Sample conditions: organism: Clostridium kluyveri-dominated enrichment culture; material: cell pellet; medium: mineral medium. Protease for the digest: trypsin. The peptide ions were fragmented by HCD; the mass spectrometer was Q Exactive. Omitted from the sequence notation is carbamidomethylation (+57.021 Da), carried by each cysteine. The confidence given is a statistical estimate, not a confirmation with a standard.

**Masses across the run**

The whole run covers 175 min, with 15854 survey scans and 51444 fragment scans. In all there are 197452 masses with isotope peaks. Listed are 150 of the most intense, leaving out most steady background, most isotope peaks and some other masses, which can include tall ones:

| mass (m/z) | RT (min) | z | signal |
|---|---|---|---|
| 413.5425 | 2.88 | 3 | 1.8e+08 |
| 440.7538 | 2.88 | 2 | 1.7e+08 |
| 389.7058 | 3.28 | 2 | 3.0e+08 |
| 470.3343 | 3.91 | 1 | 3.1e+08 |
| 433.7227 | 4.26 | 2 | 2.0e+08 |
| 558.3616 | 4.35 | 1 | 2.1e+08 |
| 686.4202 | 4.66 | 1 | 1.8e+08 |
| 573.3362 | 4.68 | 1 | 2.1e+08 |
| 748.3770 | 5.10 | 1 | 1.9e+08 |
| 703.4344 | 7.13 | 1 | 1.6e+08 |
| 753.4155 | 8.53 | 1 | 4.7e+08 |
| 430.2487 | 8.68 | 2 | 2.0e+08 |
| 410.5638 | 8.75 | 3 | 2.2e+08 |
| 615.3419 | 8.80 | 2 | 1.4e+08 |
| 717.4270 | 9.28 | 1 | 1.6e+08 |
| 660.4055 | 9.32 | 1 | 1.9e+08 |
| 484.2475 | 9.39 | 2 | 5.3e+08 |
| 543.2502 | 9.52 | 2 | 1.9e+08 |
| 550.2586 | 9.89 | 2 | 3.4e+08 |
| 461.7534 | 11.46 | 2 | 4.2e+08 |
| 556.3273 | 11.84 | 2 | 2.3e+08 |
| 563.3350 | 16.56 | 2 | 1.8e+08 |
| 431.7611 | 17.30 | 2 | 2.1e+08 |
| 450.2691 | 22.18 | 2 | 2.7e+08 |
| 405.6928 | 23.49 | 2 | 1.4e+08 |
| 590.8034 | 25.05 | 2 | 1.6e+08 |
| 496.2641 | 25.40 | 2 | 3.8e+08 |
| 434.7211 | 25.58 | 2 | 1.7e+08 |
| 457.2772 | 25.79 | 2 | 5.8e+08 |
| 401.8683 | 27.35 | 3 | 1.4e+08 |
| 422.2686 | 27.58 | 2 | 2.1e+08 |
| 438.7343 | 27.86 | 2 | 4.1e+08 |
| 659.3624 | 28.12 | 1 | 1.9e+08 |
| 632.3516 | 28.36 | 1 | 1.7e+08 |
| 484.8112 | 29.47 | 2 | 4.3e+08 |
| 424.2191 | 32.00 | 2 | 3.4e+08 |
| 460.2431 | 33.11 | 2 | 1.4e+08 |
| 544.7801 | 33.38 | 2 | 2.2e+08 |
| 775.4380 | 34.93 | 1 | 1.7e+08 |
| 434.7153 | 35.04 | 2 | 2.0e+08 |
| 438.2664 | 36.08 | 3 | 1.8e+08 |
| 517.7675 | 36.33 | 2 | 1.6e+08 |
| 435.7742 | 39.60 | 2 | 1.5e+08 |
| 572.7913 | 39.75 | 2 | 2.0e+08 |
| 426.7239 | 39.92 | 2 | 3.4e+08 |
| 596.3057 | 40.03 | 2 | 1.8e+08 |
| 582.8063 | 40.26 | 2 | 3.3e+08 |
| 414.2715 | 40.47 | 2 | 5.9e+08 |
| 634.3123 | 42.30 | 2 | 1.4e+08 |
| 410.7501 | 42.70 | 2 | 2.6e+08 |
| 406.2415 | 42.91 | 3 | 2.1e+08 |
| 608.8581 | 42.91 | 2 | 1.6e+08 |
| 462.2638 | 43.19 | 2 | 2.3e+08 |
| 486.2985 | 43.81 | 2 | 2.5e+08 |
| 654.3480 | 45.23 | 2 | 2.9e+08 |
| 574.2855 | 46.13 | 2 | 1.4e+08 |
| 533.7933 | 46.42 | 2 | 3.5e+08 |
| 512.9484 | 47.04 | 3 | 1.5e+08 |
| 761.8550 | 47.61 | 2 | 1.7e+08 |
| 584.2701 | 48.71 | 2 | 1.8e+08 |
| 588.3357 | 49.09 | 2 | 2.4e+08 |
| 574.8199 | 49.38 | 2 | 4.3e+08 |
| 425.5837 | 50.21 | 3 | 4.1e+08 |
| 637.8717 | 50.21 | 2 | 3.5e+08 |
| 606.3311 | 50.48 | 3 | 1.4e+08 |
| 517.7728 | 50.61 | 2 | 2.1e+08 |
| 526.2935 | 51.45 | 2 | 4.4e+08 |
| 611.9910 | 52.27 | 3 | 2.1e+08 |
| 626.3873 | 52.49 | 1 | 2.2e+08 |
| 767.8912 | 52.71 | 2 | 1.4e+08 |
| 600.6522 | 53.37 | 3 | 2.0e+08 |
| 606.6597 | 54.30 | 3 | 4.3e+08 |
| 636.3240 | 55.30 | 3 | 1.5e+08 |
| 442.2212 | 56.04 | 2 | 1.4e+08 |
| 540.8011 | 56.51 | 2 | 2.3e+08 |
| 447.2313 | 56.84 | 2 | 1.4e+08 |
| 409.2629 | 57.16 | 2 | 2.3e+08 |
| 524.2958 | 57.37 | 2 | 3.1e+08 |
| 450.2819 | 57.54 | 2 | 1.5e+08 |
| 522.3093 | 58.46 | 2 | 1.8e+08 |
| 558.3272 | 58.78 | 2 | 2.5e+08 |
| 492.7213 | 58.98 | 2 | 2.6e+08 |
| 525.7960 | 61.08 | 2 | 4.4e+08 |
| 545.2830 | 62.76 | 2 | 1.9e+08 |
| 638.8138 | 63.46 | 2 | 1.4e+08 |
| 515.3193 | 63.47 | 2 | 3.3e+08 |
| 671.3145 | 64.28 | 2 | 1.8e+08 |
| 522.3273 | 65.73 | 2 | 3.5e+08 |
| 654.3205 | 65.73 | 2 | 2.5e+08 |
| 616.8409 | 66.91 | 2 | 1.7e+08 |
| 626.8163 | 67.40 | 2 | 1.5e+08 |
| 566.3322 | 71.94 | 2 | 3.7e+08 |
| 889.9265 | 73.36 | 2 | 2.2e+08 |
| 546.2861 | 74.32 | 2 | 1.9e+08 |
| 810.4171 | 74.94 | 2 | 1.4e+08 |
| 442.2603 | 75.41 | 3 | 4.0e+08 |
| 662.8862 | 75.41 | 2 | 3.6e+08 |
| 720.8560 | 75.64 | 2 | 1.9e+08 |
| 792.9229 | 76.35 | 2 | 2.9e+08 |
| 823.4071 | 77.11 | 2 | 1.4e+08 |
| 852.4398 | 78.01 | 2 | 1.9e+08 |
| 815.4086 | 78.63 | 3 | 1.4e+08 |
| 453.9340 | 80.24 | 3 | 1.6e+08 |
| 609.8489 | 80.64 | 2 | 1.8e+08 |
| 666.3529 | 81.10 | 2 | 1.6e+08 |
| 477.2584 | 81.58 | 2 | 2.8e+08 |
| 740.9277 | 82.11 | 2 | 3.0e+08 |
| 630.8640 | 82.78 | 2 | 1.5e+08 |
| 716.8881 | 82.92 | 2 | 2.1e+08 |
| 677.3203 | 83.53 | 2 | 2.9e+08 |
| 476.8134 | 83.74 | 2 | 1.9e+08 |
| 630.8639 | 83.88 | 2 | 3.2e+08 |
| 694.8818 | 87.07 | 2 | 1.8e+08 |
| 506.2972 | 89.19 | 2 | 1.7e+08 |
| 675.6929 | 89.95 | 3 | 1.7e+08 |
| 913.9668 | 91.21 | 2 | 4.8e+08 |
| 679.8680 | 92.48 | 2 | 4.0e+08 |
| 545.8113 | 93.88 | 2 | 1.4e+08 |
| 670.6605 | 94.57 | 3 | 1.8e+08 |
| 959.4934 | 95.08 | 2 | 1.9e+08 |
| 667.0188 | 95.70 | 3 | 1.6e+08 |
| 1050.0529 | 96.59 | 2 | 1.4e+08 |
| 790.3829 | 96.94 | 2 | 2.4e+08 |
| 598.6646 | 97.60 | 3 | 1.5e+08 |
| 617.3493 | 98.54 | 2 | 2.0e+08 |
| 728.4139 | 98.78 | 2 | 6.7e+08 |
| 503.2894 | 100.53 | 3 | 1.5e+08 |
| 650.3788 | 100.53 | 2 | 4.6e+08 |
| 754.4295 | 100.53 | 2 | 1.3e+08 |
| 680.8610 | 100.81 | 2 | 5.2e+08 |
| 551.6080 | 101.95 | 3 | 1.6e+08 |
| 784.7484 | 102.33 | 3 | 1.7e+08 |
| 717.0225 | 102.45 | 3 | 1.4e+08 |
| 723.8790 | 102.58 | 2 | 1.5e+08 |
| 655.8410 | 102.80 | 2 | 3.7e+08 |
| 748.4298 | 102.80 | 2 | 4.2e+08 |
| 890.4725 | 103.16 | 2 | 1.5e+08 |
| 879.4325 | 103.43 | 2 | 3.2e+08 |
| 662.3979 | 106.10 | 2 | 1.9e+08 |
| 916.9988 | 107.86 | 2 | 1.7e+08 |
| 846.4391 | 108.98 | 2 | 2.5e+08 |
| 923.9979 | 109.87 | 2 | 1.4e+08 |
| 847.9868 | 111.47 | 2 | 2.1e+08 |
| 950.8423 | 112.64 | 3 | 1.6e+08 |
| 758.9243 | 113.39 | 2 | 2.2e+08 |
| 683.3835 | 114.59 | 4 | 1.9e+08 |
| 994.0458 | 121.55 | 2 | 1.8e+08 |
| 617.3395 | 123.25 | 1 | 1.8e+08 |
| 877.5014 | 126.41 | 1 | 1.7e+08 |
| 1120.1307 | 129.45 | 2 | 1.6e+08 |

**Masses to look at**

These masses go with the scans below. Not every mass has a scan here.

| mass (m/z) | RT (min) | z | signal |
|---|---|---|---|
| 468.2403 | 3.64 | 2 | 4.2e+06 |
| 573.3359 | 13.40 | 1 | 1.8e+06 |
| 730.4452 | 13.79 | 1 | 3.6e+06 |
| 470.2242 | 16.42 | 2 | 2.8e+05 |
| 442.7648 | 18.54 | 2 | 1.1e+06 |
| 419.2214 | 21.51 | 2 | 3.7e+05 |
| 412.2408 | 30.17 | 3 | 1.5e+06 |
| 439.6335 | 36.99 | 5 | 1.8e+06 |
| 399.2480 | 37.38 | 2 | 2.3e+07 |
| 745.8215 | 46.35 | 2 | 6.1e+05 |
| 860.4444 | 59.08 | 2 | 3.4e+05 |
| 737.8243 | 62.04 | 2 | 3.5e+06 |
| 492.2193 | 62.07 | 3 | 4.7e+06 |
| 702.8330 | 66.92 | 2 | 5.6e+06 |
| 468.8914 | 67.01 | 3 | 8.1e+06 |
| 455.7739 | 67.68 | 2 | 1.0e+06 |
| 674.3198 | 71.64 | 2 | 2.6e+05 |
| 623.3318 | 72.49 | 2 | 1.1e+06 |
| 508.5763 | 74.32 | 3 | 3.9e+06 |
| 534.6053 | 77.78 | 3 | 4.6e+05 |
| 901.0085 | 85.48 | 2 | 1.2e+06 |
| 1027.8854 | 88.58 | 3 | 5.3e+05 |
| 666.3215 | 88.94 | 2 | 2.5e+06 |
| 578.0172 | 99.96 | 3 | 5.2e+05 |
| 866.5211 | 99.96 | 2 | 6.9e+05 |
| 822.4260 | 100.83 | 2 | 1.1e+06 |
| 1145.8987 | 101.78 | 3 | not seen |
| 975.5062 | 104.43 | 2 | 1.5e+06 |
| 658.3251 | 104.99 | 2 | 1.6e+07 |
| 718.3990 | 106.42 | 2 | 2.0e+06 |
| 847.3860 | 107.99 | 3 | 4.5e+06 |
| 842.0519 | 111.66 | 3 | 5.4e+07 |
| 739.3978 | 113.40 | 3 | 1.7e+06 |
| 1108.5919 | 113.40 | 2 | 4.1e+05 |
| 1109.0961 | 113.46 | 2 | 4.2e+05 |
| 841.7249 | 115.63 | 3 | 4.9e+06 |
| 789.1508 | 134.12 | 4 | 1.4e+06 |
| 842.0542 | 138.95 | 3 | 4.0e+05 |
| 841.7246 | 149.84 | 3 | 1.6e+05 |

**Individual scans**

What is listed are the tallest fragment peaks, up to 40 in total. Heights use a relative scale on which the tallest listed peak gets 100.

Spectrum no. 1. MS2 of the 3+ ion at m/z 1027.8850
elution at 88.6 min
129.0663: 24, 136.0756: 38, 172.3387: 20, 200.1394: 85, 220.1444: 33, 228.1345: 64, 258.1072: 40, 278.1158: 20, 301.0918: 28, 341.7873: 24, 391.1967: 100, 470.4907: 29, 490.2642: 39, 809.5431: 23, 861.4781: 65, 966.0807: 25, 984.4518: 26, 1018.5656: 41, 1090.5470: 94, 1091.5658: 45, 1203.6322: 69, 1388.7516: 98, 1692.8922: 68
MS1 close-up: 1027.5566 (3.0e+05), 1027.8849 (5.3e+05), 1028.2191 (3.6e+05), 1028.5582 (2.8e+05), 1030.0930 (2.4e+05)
Putative peptide: no confident match

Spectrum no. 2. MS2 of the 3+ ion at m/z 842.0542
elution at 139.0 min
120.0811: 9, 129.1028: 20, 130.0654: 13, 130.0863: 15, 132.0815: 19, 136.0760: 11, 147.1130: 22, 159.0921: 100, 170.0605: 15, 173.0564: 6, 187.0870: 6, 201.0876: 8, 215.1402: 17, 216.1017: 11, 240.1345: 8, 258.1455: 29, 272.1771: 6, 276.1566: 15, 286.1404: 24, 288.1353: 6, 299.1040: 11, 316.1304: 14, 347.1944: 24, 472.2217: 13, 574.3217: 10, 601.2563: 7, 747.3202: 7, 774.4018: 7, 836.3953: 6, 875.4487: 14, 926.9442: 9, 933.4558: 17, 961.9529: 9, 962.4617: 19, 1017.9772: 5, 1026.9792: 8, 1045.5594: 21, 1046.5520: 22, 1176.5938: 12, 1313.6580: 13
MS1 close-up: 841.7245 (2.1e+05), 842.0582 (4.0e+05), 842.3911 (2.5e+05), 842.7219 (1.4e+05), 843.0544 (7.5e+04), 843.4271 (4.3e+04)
Putative peptide: DGLWEAFN(+0.98)NYHMGITAENIAEK (uncertain); or DGLWEAFNN(+0.98)YHMGITAENIAEK (uncertain)
Positional isomers that this scan does not fully resolve.
What each peak is (best match): imm(W) 159.0921; a(3) 258.1455; b(3) 286.1404; y(3) 347.1944; y(1) 147.1130; y(10) 1045.5594; y(1)-H2O 129.1028; y(17)++ 962.4617; int. IT 215.1402; y(2) 276.1566; y(1)-NH3 130.0863; int. WE 316.1304; y(8) 875.4487; b(4) 472.2217; y(12) 1313.6580; y(11) 1176.5938; imm(Y) 136.0760; y(5) 574.3217; imm(F) 120.0811; y(16)++ 926.9442; int. EA 201.0876; y(18)++ 1026.9792; y(7) 774.4018; b(5) 601.2563; int. WE-CO 288.1353; b(2) 173.0564; y(18)-H2O++ 1017.9772

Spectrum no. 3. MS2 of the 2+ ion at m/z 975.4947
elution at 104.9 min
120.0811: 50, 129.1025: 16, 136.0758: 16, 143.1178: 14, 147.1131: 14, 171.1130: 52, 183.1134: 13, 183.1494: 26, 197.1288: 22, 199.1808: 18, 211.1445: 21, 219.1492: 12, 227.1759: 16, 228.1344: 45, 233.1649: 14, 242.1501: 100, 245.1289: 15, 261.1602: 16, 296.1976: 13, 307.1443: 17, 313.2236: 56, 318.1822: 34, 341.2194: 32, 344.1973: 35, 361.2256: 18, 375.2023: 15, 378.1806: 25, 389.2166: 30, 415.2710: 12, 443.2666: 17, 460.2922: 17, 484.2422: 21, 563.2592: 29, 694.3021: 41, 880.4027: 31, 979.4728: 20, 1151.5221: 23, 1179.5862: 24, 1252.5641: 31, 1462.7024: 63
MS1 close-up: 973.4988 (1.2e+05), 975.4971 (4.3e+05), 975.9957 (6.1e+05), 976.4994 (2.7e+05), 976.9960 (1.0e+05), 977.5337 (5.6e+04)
Putative peptide: LGAVFPLTGDVSVMGQACK (secure)
What each peak is: b(3) 242.1501; y(14) 1462.7024; a(4) 313.2236; b(2) 171.1130; imm(F) 120.0811; int. GAV 228.1344; y(6) 694.3021; int. VFP 344.1973; int. AVF 318.1822; b(4) 341.2194; y(8) 880.4027; y(12) 1252.5641; y(5) 563.2592; int. PL-CO 183.1494; y(3) 378.1806; y(11) 1151.5221; int. PL 211.1445; int. PLTGD 484.2422; y(9) 979.4728; y(2) 307.1443; y(1)-H2O 129.1025; int. GAVF 375.2023; int. FP 245.1289; a(2) 143.1178; y(1) 147.1131

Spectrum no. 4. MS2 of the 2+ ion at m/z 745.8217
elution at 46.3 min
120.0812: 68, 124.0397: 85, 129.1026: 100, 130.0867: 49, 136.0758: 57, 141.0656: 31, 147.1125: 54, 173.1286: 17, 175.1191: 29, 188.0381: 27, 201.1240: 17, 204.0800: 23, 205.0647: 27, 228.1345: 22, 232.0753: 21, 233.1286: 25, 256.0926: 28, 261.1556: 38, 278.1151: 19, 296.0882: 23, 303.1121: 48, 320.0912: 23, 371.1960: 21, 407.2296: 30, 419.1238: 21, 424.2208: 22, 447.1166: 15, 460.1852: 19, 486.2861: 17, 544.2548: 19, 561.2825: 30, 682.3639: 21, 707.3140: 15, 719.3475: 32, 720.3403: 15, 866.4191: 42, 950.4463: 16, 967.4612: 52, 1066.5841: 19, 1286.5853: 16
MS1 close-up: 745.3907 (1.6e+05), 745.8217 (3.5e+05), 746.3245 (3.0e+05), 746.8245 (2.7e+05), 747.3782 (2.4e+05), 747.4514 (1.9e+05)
Putative peptide: GM(+15.99)DGFTFGTHYNK (secure)
What each peak is: y(1)-H2O 129.1026; imm(F) 120.0812; imm(Y) 136.0758; y(1) 147.1125; y(8) 967.4612; y(1)-NH3 130.0867; y(7) 866.4191; y(2) 261.1556; y(6) 719.3475; b(2)-CH4SO 141.0656; y(4) 561.2825; b(3)-CH4SO 256.0926; b(2) 205.0647; b(3) 320.0912; y(3) 424.2208; y(4)-NH3 544.2548; int. YN 278.1151; b(5)-CH4SO 460.1852; y(11) 1286.5853; y(8)-NH3 950.4463

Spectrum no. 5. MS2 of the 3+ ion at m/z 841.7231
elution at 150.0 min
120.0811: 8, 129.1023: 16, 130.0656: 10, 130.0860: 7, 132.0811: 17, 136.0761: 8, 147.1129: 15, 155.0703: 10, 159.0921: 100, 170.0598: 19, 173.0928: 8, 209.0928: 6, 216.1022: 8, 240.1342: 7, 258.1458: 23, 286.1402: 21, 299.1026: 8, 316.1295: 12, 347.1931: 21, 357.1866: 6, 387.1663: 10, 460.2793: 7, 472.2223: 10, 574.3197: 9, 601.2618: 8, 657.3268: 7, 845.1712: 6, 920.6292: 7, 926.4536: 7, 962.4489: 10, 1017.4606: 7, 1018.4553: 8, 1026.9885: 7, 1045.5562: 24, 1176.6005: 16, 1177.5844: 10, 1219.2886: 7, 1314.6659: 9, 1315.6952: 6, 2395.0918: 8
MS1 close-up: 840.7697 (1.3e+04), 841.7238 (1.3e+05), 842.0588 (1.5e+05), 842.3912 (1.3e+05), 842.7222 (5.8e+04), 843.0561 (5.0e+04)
Putative peptide: DGLWEAFNNYHMGITAENIAEK (secure)
What each peak is: imm(W) 159.0921; y(10) 1045.5562; a(3) 258.1458; y(3) 347.1931; b(3) 286.1402; y(11) 1176.6005; y(1)-H2O 129.1023; y(1) 147.1129; int. WE 316.1295; b(4) 472.2223; int. WEA 387.1663; y(2)-NH3++ 130.0656; y(5) 574.3197; b(5) 601.2618; imm(Y) 136.0761; imm(F) 120.0811; int. TA 173.0928; y(12)++ 657.3268; y(4) 460.2793; y(1)-NH3 130.0860

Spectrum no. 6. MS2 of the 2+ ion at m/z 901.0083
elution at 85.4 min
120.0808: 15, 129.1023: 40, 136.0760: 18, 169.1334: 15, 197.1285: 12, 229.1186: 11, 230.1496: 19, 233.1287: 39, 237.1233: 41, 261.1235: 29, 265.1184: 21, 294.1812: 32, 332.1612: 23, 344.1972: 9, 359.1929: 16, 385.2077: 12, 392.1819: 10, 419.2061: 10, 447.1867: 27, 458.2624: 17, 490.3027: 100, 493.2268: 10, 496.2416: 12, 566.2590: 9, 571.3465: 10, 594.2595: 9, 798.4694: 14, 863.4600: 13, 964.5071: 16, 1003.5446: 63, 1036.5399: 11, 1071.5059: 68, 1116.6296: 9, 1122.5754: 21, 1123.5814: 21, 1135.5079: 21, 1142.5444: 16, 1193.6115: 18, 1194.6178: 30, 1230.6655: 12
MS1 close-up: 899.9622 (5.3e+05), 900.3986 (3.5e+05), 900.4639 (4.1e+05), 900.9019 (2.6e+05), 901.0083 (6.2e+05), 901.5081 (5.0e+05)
Putative peptide: TKEVINIPESTVPVFK (secure)
What each peak is: y(4) 490.3027; y(9) 1003.5446; y(1)-H2O 129.1023; y(2) 294.1812; b(2) 230.1496; b(4) 458.2624; b(3) 359.1929; imm(F) 120.0808; b(7) 798.4694; int. STVP 385.2077; y(11) 1230.6655; b(5) 571.3465; y(10) 1116.6296; int. PVF 344.1972
Likely interfering peptide: TYLDIASATGASTATISR (2+), giving b(2) 265.1184; b(4) 493.2268; y(9) 863.4600; y(10) 964.5071; y(12) 1122.5754; y(13) 1193.6115

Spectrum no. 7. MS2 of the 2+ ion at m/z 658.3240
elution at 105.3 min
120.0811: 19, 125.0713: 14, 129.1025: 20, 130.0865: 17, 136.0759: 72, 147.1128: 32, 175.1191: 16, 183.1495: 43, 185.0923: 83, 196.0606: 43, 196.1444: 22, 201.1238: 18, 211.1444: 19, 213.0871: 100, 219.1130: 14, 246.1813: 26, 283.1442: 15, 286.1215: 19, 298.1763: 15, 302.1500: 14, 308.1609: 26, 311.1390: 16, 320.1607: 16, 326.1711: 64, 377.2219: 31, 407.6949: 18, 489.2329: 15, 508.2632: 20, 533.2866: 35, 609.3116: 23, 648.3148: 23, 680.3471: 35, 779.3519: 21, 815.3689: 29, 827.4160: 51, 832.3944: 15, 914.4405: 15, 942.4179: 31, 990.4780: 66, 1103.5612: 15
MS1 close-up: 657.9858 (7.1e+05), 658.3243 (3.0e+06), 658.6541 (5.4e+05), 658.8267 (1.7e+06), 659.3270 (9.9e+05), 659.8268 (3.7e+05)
Putative peptide: DPIYFATMMVK (secure)
What each peak is: b(2) 213.0871; a(2) 185.0923; imm(Y) 136.0759; y(8) 990.4780; b(3) 326.1711; y(7) 827.4160; int. PI-CO 183.1495; y(6) 680.3471; y(1) 147.1128; y(3) 377.2219; b(3)-H2O 308.1609; y(2) 246.1813; y(5) 609.3116; y(1)-H2O 129.1025; y(4) 508.2632; imm(F) 120.0811; int. PI 211.1444; y(1)-NH3 130.0865; int. FAT 320.1607; int. YF 311.1390; y(9) 1103.5612; b(4) 489.2329; int. YF-CO 283.1442; a(3) 298.1763; int. FA 219.1130; int. FAT-H2O 302.1500

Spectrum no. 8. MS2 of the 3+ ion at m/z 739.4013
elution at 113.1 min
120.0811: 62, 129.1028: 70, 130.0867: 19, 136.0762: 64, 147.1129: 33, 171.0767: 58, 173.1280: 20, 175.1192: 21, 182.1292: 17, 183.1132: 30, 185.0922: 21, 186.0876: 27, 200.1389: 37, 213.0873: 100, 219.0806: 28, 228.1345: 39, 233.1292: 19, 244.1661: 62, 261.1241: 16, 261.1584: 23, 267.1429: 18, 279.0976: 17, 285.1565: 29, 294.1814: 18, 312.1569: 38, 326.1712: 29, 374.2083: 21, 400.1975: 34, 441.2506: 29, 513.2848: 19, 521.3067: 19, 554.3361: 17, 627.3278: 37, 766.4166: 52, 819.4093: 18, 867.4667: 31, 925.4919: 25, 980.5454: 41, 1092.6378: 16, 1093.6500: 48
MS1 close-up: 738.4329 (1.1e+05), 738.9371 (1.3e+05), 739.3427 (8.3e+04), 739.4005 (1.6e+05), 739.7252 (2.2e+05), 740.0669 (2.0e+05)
Putative peptide: VYHLNIGQPDVLTPDIFFK (probable)
What each peak is: y(1)-H2O 129.1028; imm(Y) 136.0762; imm(F) 120.0811; y(6) 766.4166; y(8) 980.5454; int. PDV 312.1569; b(5) 627.3278; b(3) 400.1975; y(1) 147.1129; y(7) 867.4667; y(3) 441.2506; int. NIG 285.1565; int. PDI 326.1712; b(8) 925.4919; y(1)-NH3 130.0867; b(4) 513.2848; y(2) 294.1814; y(4) 554.3361

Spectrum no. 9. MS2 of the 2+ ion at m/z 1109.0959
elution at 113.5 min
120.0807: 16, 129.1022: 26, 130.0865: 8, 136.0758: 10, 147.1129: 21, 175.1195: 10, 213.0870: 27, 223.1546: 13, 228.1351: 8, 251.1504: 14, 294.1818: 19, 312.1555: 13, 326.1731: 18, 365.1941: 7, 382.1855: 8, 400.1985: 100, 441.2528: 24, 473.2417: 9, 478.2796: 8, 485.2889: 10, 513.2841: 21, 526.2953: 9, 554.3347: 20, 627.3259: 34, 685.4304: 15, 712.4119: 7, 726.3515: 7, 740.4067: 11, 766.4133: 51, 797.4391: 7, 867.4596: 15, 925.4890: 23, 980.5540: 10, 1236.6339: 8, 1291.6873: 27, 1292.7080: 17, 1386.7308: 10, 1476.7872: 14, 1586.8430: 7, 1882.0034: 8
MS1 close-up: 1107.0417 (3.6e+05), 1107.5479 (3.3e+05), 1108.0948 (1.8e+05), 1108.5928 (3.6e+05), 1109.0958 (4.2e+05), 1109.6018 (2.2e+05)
Putative peptide: VYHLNIGQPDVLTPDIFFK picked at isotope +1 (secure)
What each peak is: b(3) 400.1985; y(6) 766.4133; b(5) 627.3259; int. PD 213.0870; y(11) 1291.6873; y(1)-H2O 129.1022; y(3) 441.2528; b(8) 925.4890; b(4) 513.2841; y(1) 147.1129; y(4) 554.3347; y(2) 294.1818; int. PDI 326.1731; imm(F) 120.0807; y(7) 867.4596; int. HL 251.1504; y(13) 1476.7872; int. PDV 312.1555; int. HL-CO 223.1546; b(6) 740.4067; imm(Y) 136.0758; y(8) 980.5540; a(4) 485.2889; int. PDIF 473.2417; b(3)-H2O 382.1855; y(1)-NH3 130.0865; int. HLNI 478.2796; int. LN 228.1351; b(11) 1236.6339; b(7) 797.4391; a(6) 712.4119; int. HLN 365.1941

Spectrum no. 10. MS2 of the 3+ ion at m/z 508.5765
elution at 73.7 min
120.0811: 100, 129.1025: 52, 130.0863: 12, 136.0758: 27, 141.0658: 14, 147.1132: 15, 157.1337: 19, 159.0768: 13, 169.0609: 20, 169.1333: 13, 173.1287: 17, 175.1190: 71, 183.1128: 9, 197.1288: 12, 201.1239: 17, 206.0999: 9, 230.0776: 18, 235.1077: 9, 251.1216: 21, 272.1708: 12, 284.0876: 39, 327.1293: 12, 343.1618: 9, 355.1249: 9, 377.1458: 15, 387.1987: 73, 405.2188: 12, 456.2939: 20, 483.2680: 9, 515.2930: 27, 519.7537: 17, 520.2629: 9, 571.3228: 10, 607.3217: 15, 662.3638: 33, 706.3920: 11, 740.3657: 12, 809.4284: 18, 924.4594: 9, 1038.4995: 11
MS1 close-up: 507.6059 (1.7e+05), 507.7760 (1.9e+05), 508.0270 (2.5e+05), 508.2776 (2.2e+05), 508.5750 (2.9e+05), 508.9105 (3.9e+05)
Putative peptide: EGDAINDFFKPDR (secure)
What each peak is: imm(F) 120.0811; y(3) 387.1987; y(1) 175.1190; b(3)-H2O 284.0876; y(5) 662.3638; y(4) 515.2930; b(2)-H2O 169.0609; y(6) 809.4284; int. ND 230.0776; y(8)++ 519.7537; int. NDF 377.1458; a(2) 159.0768; y(6)++ 405.2188; y(8) 1038.4995; b(4)-H2O 355.1249; y(7) 924.4594; int. IND 343.1618

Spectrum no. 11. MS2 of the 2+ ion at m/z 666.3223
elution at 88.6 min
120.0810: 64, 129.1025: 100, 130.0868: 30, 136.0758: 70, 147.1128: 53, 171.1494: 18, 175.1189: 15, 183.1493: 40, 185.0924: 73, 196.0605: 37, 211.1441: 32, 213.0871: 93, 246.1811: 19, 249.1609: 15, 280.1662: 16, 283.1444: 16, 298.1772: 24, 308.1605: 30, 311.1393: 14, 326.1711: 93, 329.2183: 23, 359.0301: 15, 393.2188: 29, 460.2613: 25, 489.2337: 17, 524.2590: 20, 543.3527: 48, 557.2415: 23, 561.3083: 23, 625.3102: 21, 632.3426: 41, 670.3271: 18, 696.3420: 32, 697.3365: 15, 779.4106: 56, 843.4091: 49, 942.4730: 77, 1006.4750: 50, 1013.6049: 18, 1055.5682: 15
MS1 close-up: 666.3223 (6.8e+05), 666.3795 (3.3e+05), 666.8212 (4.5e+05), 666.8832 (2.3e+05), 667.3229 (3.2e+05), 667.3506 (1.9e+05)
Compared with scan 7, the neutral mass is about 16.00 Da heavier. Shared peaks include that scan's b(2), b(3), b(4), y(1) and y(2). Moved by the same mass: scan 7's y(3) to 393.2188, y(4) to 524.2590, y(5) to 625.3102, y(6) to 696.3420, y(7) to 843.4091.
Putative peptide: DPIYFATMM(+15.99)VK (probable); or DPIYFATM(+15.99)MVK (outside chance)
Positional isomers that this scan does not fully resolve.
What each peak is (best match): y(1)-H2O 129.1025; b(2) 213.0871; b(3) 326.1711; y(8)-CH4SO 942.4730; a(2) 185.0924; imm(Y) 136.0758; imm(F) 120.0810; y(7)-CH4SO 779.4106; y(1) 147.1128; y(8) 1006.4750; y(7) 843.4091; y(6)-CH4SO 632.3426; int. PI-CO 183.1493; int. PI 211.1441; y(6) 696.3420; y(1)-NH3 130.0868; b(3)-H2O 308.1605; y(3) 393.2188; y(4)-CH4SO 460.2613; a(3) 298.1772; y(3)-CH4SO 329.2183; y(5)-CH4SO 561.3083; y(5) 625.3102; y(4) 524.2590; y(2) 246.1811; b(4) 489.2337; int. YF-CO 283.1444; int. YF 311.1393

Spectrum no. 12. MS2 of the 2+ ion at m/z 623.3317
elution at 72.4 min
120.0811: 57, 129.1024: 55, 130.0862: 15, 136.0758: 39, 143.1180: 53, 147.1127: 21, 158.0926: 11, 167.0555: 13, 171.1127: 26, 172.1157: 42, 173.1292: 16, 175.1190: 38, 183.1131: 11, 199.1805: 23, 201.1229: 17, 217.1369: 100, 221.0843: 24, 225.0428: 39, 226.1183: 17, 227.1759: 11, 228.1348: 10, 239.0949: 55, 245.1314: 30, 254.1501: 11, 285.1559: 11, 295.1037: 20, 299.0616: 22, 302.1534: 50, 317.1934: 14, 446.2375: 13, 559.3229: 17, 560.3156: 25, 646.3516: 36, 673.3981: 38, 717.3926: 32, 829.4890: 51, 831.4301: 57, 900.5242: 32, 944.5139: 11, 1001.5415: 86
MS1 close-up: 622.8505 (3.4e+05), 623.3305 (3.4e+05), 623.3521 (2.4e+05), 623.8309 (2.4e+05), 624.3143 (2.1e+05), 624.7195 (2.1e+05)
Putative peptide: MLGLNASIEAAR (probable)
What each peak is: a(2) 217.1369; y(10) 1001.5415; y(8) 831.4301; b(3) 302.1534; y(1) 175.1190; y(6) 646.3516; y(7) 717.3926; b(2) 245.1314; y(5) 559.3229; y(3) 317.1934; y(4) 446.2375; y(9) 944.5139; y(1)-NH3 158.0926; int. GLN 285.1559

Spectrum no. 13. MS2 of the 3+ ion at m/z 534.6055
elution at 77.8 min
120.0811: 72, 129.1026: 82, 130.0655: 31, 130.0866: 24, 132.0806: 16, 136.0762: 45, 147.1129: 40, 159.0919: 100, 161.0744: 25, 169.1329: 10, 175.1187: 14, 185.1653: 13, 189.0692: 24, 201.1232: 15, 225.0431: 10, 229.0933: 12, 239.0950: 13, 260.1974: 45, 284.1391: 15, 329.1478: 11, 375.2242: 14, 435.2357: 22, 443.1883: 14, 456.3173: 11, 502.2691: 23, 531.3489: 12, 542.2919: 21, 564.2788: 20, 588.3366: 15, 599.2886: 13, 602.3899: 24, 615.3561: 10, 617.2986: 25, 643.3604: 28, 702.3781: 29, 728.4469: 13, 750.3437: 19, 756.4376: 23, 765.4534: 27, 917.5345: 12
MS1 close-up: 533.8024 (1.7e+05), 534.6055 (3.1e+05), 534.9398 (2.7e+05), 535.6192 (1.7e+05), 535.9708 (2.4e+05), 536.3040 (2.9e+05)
Putative peptide: KLMEDPWNNVDIK (secure)
What each peak is: imm(W) 159.0919; y(1)-H2O 129.1026; y(2) 260.1974; y(1) 147.1129; y(6) 702.3781; b(5) 617.2986; y(1)-NH3 130.0866; b(4) 502.2691; y(5) 588.3366; y(3) 375.2242; int. NNVD 443.1883; b(5)-H2O 599.2886; int. NVD 329.1478

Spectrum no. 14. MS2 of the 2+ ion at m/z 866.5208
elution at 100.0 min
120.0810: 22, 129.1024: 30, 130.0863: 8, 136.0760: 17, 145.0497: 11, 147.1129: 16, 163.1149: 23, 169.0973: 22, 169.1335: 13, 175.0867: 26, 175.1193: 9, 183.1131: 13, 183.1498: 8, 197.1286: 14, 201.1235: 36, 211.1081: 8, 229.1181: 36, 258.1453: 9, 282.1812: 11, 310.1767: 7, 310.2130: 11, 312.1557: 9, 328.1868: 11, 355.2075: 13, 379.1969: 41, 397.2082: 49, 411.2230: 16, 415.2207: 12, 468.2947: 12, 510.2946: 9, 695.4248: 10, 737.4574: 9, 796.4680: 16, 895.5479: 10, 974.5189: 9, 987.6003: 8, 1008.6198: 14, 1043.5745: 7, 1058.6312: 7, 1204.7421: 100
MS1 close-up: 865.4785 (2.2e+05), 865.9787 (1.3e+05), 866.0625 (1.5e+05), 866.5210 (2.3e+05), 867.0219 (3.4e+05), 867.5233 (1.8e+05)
Putative peptide: EVVSIPVIVTGGIIHAK (secure)
What each peak is: y(12) 1204.7421; b(4)-H2O 397.2082; b(2) 229.1181; a(2) 201.1235; y(1)-H2O 129.1024; y(1) 147.1129; y(8) 796.4680; y(10) 1008.6198; int. PV 197.1286; y(3) 355.2075; int. PV-CO 169.1335; b(4) 415.2207; y(4) 468.2947; int. IPV 310.2130; b(3) 328.1868; y(7) 695.4248; b(5)-H2O 510.2946; int. VTG 258.1453; b(2)-H2O 211.1081; y(1)-NH3 130.0863; b(3)-H2O 310.1767

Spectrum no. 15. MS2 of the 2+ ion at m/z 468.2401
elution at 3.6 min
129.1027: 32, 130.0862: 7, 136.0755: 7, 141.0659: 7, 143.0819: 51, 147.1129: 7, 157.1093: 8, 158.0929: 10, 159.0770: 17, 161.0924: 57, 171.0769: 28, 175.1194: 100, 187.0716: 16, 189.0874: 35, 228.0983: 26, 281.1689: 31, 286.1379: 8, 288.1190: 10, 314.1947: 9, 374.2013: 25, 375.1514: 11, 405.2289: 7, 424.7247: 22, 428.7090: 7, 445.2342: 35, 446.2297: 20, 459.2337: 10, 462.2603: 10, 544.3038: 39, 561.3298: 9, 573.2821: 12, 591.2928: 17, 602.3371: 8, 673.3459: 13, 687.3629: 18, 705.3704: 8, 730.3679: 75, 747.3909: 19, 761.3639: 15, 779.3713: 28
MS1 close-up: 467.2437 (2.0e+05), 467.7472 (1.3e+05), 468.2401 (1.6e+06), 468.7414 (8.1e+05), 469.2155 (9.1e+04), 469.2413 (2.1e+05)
Putative peptide: STGERVMR (favoured)
What each peak is: y(1) 175.1194; y(6)-NH3 730.3679; a(2) 161.0924; y(4)-NH3 544.3038; b(2) 189.0874; y(4)++ 281.1689; b(2)-H2O 171.0769; b(3)-H2O 228.0983; y(6)++ 374.2013; y(7)++ 424.7247; y(6) 747.3909; int. TG 159.0770; int. GE 187.0716; b(7) 761.3639; y(5)-NH3 673.3459; b(4) 375.1514; precursor-H2O++ 459.2337; int. TGE 288.1190; y(1)-NH3 158.0929; y(4) 561.3298; y(1)-H2O 157.1093; int. TG-H2O 141.0659; y(3) 405.2289

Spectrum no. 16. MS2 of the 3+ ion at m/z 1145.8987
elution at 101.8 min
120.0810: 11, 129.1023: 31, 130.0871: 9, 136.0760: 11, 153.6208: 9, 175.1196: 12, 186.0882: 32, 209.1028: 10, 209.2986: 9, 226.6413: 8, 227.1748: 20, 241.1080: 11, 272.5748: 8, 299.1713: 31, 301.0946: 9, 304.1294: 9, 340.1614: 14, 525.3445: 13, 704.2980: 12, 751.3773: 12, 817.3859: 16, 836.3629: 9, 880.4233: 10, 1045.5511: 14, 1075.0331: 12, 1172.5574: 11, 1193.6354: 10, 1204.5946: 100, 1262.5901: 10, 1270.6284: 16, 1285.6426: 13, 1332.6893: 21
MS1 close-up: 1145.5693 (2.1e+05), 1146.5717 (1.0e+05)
Putative peptide: SSTAEIYKYEIPGGQYSNLKPQVESFGLGDR picked at isotope +2 (uncertain)
What each peak is: y(11) 1204.5946; int. GQ 186.0882; y(12) 1332.6893; int. PGGQ 340.1614; b(11) 1285.6426; y(20)++ 1075.0331; y(7) 751.3773; y(1) 175.1196; imm(Y) 136.0760; b(10) 1172.5574; imm(F) 120.0810; y(8) 880.4233

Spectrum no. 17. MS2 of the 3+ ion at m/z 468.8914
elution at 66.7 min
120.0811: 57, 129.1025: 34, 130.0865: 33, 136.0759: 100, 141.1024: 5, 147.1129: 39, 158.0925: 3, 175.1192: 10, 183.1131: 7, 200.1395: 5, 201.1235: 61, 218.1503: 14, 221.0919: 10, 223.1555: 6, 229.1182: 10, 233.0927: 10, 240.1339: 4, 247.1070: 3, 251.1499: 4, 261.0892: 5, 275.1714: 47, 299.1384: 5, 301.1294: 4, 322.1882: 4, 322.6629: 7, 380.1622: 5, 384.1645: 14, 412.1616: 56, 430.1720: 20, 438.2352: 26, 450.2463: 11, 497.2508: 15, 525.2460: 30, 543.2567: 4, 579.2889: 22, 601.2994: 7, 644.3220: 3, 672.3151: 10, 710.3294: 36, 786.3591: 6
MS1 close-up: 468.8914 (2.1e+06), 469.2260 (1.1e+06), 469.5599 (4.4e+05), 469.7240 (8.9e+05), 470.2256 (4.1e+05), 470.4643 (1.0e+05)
Putative peptide: EYHIFNYYGAK (secure)
What each peak is: imm(Y) 136.0759; y(2)-NH3 201.1235; imm(F) 120.0811; b(3)-H2O 412.1616; y(3) 275.1714; y(1) 147.1129; y(1)-H2O 129.1025; y(1)-NH3 130.0865; b(4)-H2O 525.2460; y(4) 438.2352; b(3) 430.1720; y(2) 218.1503; b(5)-H2O 672.3151; int. YG 221.0919; y(5) 601.2994; int. HI-CO 223.1555; b(6)-H2O 786.3591; y(2)-H2O 200.1395; b(4) 543.2567; int. HI 251.1499; int. YH 301.1294

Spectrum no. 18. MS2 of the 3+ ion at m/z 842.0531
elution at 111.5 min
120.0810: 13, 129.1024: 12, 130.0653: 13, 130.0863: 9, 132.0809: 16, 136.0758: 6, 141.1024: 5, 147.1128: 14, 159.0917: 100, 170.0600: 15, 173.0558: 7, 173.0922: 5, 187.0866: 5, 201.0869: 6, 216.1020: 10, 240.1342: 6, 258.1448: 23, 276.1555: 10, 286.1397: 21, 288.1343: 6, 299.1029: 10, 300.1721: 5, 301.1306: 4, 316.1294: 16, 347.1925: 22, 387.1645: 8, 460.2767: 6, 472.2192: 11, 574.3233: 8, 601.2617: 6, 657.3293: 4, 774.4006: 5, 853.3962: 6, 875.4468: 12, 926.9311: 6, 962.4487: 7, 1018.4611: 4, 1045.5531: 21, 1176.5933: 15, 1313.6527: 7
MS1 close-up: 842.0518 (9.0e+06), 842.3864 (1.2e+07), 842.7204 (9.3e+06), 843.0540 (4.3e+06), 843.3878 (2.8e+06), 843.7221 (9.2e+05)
Against scan 5, the neutral mass is about 0.99 Da heavier. Recurring here: scan 5's b(5), y(1), y(3), y(4), y(5), y(10), y(11) and y(12)++.
Putative peptide: DGLWEAFN(+0.98)NYHMGITAENIAEK (uncertain); or DGLWEAFNN(+0.98)YHMGITAENIAEK (uncertain)
Positional isomers that this scan does not fully resolve.
What each peak is (best match): imm(W) 159.0917; a(3) 258.1448; y(3) 347.1925; y(10) 1045.5531; b(3) 286.1397; int. WE 316.1294; y(11) 1176.5933; y(1) 147.1128; imm(F) 120.0810; y(8) 875.4468; y(1)-H2O 129.1024; b(4) 472.2192; y(2) 276.1555; y(1)-NH3 130.0863; int. WEA 387.1645; y(5) 574.3233; b(2) 173.0558; y(12) 1313.6527; y(17)++ 962.4487; y(4) 460.2767; int. WE-CO 288.1343; int. EA 201.0869; y(15)++ 853.3962; imm(Y) 136.0758; b(5) 601.2617; y(16)++ 926.9311; y(7) 774.4006; int. TA 173.0922; int. LW 300.1721; y(18)-NH3++ 1018.4611; y(12)++ 657.3293; int. YH 301.1306

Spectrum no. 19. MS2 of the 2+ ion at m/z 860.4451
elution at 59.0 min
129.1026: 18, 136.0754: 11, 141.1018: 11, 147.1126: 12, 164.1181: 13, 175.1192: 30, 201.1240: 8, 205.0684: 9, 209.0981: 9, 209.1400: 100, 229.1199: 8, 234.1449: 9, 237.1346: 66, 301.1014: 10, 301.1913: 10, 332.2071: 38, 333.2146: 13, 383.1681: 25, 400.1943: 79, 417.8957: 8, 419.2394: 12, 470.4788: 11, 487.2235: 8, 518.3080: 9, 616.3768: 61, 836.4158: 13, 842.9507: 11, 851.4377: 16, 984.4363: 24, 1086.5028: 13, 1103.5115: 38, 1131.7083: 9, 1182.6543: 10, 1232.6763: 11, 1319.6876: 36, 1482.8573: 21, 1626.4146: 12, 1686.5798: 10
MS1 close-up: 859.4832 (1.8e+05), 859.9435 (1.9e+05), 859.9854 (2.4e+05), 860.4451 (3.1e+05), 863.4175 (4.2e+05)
Putative peptide: RAGDSPGLYADSGAIIR picked at isotope +1 (probable)
What each peak is: b(4) 400.1943; y(6) 616.3768; b(11) 1103.5115; y(13) 1319.6876; y(1) 175.1192; b(4)-NH3 383.1681; precursor-NH3++ 851.4377; imm(Y) 136.0754; b(5) 487.2235

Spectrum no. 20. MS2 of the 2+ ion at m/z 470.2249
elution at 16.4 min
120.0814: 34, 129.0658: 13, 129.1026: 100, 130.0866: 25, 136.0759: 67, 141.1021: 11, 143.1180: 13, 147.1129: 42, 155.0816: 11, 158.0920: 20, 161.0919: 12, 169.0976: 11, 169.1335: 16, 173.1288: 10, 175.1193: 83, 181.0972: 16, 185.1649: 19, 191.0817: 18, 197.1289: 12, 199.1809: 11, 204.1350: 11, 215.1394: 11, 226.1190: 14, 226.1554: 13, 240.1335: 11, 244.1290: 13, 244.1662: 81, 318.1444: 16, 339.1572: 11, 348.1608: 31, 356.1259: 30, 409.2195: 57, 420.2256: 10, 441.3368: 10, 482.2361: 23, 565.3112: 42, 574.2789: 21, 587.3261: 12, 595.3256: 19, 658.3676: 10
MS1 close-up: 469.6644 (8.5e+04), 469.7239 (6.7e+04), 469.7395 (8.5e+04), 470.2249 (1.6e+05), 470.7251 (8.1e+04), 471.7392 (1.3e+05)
Putative peptide: EPM(+15.99)GVAYR picked at isotope +1 (uncertain)
What each peak is: y(1) 175.1193; imm(Y) 136.0759; y(3) 409.2195; y(5) 565.3112; y(6)-NH3++ 348.1608; b(3)-H2O 356.1259; y(1)-NH3 158.0920

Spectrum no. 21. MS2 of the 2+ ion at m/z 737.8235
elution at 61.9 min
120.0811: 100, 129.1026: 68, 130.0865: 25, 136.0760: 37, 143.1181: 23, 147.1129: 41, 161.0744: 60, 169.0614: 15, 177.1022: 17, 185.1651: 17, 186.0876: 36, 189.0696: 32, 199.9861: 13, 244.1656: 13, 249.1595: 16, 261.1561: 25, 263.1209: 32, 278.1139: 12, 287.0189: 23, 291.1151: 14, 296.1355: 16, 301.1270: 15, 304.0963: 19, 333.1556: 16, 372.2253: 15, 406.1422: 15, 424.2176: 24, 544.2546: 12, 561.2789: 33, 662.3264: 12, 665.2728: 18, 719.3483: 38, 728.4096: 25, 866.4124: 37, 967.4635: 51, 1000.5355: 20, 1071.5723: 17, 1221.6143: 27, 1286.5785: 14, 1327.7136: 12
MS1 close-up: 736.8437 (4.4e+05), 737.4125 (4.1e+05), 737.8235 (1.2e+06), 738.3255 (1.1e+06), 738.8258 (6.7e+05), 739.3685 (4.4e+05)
Against scan 4, this peptide measures about 16.00 Da lighter. Recurring here: scan 4's y(1), y(2), y(3), y(4), y(6), y(7), y(8) and y(11). Moved by the same mass: that scan's b(2) to 189.0696, b(3) to 304.0963.
Putative peptide: GMDGFTFGTHYNK (secure)
What each peak is: imm(F) 120.0811; y(1)-H2O 129.1026; a(2) 161.0744; y(8) 967.4635; y(1) 147.1129; y(6) 719.3483; imm(Y) 136.0760; y(7) 866.4124; y(4) 561.2789; b(2) 189.0696; y(1)-NH3 130.0865; y(2) 261.1561; y(3) 424.2176; b(3) 304.0963; int. GTH 296.1355; int. HY 301.1270; y(11) 1286.5785; int. YN 278.1139; y(4)-NH3 544.2546; y(5) 662.3264

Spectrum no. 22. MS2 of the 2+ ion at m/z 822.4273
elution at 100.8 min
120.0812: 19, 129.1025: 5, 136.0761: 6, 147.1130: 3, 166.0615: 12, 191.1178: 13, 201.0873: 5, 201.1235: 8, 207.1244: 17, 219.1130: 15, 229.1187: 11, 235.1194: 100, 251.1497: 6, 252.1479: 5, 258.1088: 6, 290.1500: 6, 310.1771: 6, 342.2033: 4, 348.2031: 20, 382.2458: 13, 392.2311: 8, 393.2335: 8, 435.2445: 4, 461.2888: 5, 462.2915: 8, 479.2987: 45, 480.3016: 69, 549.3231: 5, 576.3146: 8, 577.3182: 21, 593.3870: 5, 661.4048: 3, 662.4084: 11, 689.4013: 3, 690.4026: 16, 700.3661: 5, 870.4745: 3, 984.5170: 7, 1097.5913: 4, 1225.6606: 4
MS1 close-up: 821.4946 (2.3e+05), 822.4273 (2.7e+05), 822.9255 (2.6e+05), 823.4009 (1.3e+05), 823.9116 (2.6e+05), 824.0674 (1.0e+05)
Putative peptide: AFAEGAINAVNYIYK (secure)
What each peak is: imm(F) 120.0812; b(2) 219.1130; a(2) 191.1178; y(10)-NH3++ 576.3146; y(8) 984.5170; imm(Y) 136.0761; y(2) 310.1771; b(3) 290.1500; y(1)-H2O 129.1025; y(5) 700.3661; y(9) 1097.5913; y(11) 1225.6606; y(7) 870.4745; y(1) 147.1130

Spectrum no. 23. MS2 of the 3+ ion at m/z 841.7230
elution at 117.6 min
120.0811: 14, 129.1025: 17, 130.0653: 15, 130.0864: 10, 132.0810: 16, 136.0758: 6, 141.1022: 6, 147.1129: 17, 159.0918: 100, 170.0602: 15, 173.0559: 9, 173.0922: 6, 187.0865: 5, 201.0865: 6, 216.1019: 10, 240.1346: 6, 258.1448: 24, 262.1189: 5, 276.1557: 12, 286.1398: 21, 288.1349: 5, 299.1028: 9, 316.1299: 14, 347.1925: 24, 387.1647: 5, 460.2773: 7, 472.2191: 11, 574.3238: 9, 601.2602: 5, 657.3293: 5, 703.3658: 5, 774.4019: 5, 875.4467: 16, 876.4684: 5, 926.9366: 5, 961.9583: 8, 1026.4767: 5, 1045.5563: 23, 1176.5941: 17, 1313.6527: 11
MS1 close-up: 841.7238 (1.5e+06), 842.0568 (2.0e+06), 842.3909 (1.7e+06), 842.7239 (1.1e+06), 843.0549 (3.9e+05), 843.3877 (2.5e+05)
Same precursor as scan 5, but 32 min earlier. The peaks in common include that scan's b(5), y(1), y(3), y(4), y(5), y(10), y(11) and y(12)++.
Putative peptide: DGLWEAFNNYHMGITAENIAEK (secure)
What each peak is: imm(W) 159.0918; y(3) 347.1925; a(3) 258.1448; y(10) 1045.5563; b(3) 286.1398; y(1)-H2O 129.1025; y(11) 1176.5941; y(1) 147.1129; y(8) 875.4467; imm(F) 120.0811; int. WE 316.1299; y(2) 276.1557; b(4) 472.2191; y(12) 1313.6527; y(1)-NH3 130.0864; b(2) 173.0559; y(5) 574.3238; y(17)++ 961.9583; y(4) 460.2773; int. TA 173.0922; int. EA 201.0865; imm(Y) 136.0758; b(5) 601.2602; int. WE-CO 288.1349; y(7) 774.4019; y(18)++ 1026.4767; int. WEA 387.1647; y(6) 703.3658; y(12)++ 657.3293; int. FN 262.1189

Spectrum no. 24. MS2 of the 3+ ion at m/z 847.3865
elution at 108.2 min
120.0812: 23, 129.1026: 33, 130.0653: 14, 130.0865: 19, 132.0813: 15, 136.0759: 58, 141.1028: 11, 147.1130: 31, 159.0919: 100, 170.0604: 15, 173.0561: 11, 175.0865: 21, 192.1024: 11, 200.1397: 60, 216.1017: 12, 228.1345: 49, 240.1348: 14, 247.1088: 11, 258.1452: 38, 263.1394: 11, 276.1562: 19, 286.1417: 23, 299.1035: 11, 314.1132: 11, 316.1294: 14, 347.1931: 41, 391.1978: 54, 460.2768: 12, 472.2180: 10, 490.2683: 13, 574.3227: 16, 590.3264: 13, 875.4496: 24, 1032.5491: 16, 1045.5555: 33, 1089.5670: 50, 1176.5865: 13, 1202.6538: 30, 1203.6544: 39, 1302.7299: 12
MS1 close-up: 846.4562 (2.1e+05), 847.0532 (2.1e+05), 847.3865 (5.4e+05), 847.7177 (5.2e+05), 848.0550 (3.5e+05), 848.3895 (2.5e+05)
Putative peptide: DGLWEAFNN(+0.98)YHM(+15.99)GITAENIAEK (outside chance); or DGLWEAFN(+0.98)NYHM(+15.99)GITAENIAEK (outside chance); or DGLWEAFNNYHM(+15.99)GITAENIAEK picked at isotope +1 (outside chance)
What each peak is (best match): imm(W) 159.0919; int. NI-CO 200.1397; imm(Y) 136.0759; int. NI 228.1345; y(3) 347.1931; a(3) 258.1452; y(10) 1045.5555; y(1)-H2O 129.1026; y(1) 147.1130; y(8) 875.4496; b(3) 286.1417; imm(F) 120.0812; y(1)-NH3 130.0865; y(2) 276.1562; y(5) 574.3227; int. WE 316.1294; y(4) 460.2768; b(2) 173.0561; b(4) 472.2180

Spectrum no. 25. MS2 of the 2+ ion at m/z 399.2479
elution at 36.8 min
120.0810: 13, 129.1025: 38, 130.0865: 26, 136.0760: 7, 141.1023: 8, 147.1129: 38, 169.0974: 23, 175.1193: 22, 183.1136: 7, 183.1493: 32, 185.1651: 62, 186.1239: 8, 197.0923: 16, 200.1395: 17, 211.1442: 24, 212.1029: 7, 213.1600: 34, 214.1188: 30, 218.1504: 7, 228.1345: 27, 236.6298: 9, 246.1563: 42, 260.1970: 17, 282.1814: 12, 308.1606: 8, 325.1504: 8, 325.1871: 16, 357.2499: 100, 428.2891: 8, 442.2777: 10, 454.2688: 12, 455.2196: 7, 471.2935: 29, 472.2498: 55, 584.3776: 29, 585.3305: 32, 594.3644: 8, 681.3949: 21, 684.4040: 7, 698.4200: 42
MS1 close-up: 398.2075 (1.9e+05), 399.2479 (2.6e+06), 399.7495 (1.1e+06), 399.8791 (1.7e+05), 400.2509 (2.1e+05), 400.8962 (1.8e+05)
Putative peptide: VNINPLK (uncertain); or VNINPIK (uncertain)
These differ only by I and L, which have the same mass.
What each peak is (best match): y(3) 357.2499; y(6) 698.4200; y(1)-H2O 129.1025; y(1) 147.1129; int. PL-CO 183.1493; b(2) 214.1188; y(4) 471.2935; y(5) 584.3776; int. NI 228.1345; y(1)-NH3 130.0865; int. PL 211.1442; y(6)-NH3 681.3949; int. NI-CO 200.1395; y(2) 260.1970; b(2)-NH3 197.0923; int. INP 325.1871; y(4)-NH3 454.2688; a(2) 186.1239; int. NP 212.1029

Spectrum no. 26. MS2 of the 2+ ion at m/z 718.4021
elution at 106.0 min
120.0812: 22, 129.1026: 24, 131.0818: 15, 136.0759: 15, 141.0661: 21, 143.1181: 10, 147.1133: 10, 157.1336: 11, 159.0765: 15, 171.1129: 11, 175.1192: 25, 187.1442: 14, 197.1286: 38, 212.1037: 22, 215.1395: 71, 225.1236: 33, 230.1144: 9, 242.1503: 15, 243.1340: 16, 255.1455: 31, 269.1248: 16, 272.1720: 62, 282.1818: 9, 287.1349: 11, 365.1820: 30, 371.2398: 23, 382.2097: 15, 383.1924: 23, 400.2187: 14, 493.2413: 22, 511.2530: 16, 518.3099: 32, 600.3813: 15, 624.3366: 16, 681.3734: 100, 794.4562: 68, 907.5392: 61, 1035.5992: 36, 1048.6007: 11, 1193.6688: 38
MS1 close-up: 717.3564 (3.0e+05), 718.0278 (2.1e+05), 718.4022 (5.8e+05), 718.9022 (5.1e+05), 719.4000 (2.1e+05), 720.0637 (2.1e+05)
Putative peptide: ELGTQLIYFVPR (secure)
What each peak is: y(5) 681.3734; a(2) 215.1395; y(6) 794.4562; y(2) 272.1720; y(7) 907.5392; y(10) 1193.6688; int. VP 197.1286; y(8) 1035.5992; b(2)-H2O 225.1236; y(4) 518.3099; y(2)-NH3 255.1455; y(1) 175.1192; y(3) 371.2398; b(4)-H2O 383.1924; imm(F) 120.0812; int. TQ-H2O 212.1037; int. GT-H2O 141.0661; int. GTQ-H2O 269.1248; b(2) 243.1340; b(5)-H2O 511.2530; b(6)-H2O 624.3366; int. GT-CO 131.0818; int. GT 159.0765; imm(Y) 136.0759; int. QL 242.1503; int. LGTQ 400.2187; int. LG 171.1129; int. GTQ 287.1349; int. LG-CO 143.1181; int. TQ 230.1144

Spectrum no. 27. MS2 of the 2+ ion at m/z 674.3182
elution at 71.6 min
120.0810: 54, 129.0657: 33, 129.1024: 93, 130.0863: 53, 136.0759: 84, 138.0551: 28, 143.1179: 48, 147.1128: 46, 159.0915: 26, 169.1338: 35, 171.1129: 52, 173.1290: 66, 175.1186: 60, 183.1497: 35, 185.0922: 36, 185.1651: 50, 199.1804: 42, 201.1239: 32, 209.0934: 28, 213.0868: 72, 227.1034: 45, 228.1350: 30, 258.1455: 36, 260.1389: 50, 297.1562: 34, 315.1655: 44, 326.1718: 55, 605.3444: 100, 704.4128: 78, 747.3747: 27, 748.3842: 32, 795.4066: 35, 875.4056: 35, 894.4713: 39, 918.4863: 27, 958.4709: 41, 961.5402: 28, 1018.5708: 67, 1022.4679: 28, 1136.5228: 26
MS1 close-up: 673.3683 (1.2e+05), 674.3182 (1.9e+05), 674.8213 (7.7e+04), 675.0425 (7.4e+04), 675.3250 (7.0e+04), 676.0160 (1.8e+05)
Against scan 11, the neutral mass is about 15.99 Da heavier. Recurring here: scan 11's b(2), b(3) and y(1). Shifted by that mass: scan 11's y(8) to 1022.4679.
Putative peptide: DPIYFATM(+15.99)M(+15.99)VK (probable)
What each peak is: y(1)-H2O 129.1024; imm(Y) 136.0759; b(2) 213.0868; b(3) 326.1718; imm(F) 120.0810; y(1)-NH3 130.0863; y(1) 147.1128; y(8)-CH4SO 958.4709; a(2) 185.0922; y(7)-CH4SO 795.4066; y(8) 1022.4679

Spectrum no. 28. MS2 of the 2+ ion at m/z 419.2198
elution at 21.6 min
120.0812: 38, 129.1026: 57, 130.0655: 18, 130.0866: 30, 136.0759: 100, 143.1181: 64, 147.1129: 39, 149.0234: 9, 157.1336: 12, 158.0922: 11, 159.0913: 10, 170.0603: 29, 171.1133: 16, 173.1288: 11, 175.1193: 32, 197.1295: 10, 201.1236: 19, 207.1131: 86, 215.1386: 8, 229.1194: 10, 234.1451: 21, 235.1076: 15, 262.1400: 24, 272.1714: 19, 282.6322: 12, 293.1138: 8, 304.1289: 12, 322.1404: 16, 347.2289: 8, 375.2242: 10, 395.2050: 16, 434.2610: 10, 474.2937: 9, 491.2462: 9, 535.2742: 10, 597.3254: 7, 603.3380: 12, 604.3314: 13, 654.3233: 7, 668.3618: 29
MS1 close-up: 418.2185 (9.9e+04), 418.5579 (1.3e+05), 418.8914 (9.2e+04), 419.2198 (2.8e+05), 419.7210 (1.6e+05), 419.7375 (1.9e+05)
Putative peptide: AYEVIDK (probable)
What each peak is: imm(Y) 136.0759; a(2) 207.1131; y(1)-H2O 129.1026; y(1) 147.1129; y(1)-NH3 130.0866; y(2) 262.1400; b(2) 235.1076; y(5) 603.3380; y(3) 375.2242; y(4) 474.2937

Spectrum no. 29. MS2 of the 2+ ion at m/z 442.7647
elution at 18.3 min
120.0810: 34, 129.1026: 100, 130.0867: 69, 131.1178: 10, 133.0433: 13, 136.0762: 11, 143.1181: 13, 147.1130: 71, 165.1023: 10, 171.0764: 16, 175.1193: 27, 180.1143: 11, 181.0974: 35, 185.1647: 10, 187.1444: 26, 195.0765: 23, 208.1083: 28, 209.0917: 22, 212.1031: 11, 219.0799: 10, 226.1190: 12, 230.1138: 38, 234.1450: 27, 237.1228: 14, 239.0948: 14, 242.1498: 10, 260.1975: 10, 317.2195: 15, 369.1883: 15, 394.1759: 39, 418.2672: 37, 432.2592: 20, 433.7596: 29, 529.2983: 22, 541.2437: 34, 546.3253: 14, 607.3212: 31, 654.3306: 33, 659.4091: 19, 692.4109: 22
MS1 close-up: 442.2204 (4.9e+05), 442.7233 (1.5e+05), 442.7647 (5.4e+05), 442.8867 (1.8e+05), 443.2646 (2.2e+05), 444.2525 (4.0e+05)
Putative peptide: QPLQTGIK (secure)
What each peak is: y(1)-H2O 129.1026; y(1) 147.1130; y(1)-NH3 130.0867; y(4) 418.2672; b(6)-H2O 607.3212; precursor-H2O++ 433.7596; b(2)-H2O 208.1083; b(2)-NH3 209.0917; y(5)-NH3 529.2983; y(6) 659.4091; y(3) 317.2195; y(5) 546.3253; b(2) 226.1190; y(2) 260.1975

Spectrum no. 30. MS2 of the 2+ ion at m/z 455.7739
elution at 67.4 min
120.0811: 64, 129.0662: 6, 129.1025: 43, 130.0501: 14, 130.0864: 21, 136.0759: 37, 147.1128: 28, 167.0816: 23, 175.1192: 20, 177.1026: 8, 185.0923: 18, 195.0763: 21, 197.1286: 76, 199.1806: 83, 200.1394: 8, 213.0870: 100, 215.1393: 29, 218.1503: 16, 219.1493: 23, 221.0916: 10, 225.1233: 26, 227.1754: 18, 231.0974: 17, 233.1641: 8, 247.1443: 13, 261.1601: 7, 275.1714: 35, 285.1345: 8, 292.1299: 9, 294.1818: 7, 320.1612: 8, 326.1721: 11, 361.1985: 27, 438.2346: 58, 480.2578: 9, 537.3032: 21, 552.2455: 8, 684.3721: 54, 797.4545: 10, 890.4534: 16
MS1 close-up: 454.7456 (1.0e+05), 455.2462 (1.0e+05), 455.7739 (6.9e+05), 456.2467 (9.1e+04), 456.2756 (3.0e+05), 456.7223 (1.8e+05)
Putative peptide: LLFVYGAK (secure)
What each peak is: a(2) 199.1806; imm(F) 120.0811; y(4) 438.2346; y(6) 684.3721; y(1)-H2O 129.1025; imm(Y) 136.0759; y(3) 275.1714; y(1) 147.1128; int. FV-CO 219.1493; y(5) 537.3032; y(1)-NH3 130.0864; b(2) 227.1754; y(2) 218.1503; int. FV 247.1443; y(7) 797.4545; int. YG 221.0916; int. YGA 292.1299; int. VYG 320.1612; y(2)-H2O 200.1394; int. LF-CO 233.1641; int. LF 261.1601; int. GA 129.0662

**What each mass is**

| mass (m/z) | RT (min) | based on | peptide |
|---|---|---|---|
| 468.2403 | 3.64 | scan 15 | STGERVMR (uncertain) |
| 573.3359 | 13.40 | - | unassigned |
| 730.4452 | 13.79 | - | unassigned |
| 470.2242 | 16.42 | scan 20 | EPM(+15.99)GVAYR picked at isotope +1 (only a guess) |
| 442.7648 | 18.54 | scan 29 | QPLQTGIK |
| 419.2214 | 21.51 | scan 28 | AYEVIDK |
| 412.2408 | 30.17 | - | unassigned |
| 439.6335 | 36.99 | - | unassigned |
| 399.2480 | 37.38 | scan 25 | VNINPLK (I or L uncertain) |
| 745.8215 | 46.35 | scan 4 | GM(+15.99)DGFTFGTHYNK |
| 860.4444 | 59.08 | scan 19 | RAGDSPGLYADSGAIIR picked at isotope +1 |
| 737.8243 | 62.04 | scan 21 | GMDGFTFGTHYNK |
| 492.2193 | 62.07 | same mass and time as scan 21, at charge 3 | GMDGFTFGTHYNK |
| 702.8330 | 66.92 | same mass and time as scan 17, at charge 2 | EYHIFNYYGAK |
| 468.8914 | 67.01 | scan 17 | EYHIFNYYGAK |
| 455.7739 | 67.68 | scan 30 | LLFVYGAK |
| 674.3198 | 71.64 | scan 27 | DPIYFATM(+15.99)M(+15.99)VK |
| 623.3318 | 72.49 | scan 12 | MLGLNASIEAAR |
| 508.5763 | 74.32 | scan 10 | EGDAINDFFKPDR |
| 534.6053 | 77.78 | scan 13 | KLMEDPWNNVDIK |
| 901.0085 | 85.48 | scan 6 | TKEVINIPESTVPVFK |
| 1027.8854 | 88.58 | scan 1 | unassigned |
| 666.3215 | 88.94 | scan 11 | DPIYFATMM(+15.99)VK (site uncertain) |
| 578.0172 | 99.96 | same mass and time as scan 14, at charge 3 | EVVSIPVIVTGGIIHAK |
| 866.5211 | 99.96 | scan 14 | EVVSIPVIVTGGIIHAK |
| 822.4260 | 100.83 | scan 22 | AFAEGAINAVNYIYK |
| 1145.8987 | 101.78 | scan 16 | SSTAEIYKYEIPGGQYSNLKPQVESFGLGDR picked at isotope +2 (uncertain) |
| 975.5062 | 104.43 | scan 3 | LGAVFPLTGDVSVMGQACK |
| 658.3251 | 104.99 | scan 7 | DPIYFATMMVK |
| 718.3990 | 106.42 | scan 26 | ELGTQLIYFVPR |
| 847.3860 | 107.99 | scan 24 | DGLWEAFNN(+0.98)YHM(+15.99)GITAENIAEK (modification uncertain) |
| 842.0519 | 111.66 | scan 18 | DGLWEAFN(+0.98)NYHMGITAENIAEK (site uncertain) |
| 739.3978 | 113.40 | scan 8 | VYHLNIGQPDVLTPDIFFK |
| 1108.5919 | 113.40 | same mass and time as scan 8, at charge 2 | VYHLNIGQPDVLTPDIFFK |
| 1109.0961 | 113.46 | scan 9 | VYHLNIGQPDVLTPDIFFK picked at isotope +1 |
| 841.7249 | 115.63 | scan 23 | DGLWEAFNNYHMGITAENIAEK |
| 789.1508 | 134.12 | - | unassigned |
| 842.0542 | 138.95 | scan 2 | DGLWEAFN(+0.98)NYHMGITAENIAEK (site uncertain) |
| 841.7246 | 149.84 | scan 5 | DGLWEAFNNYHMGITAENIAEK |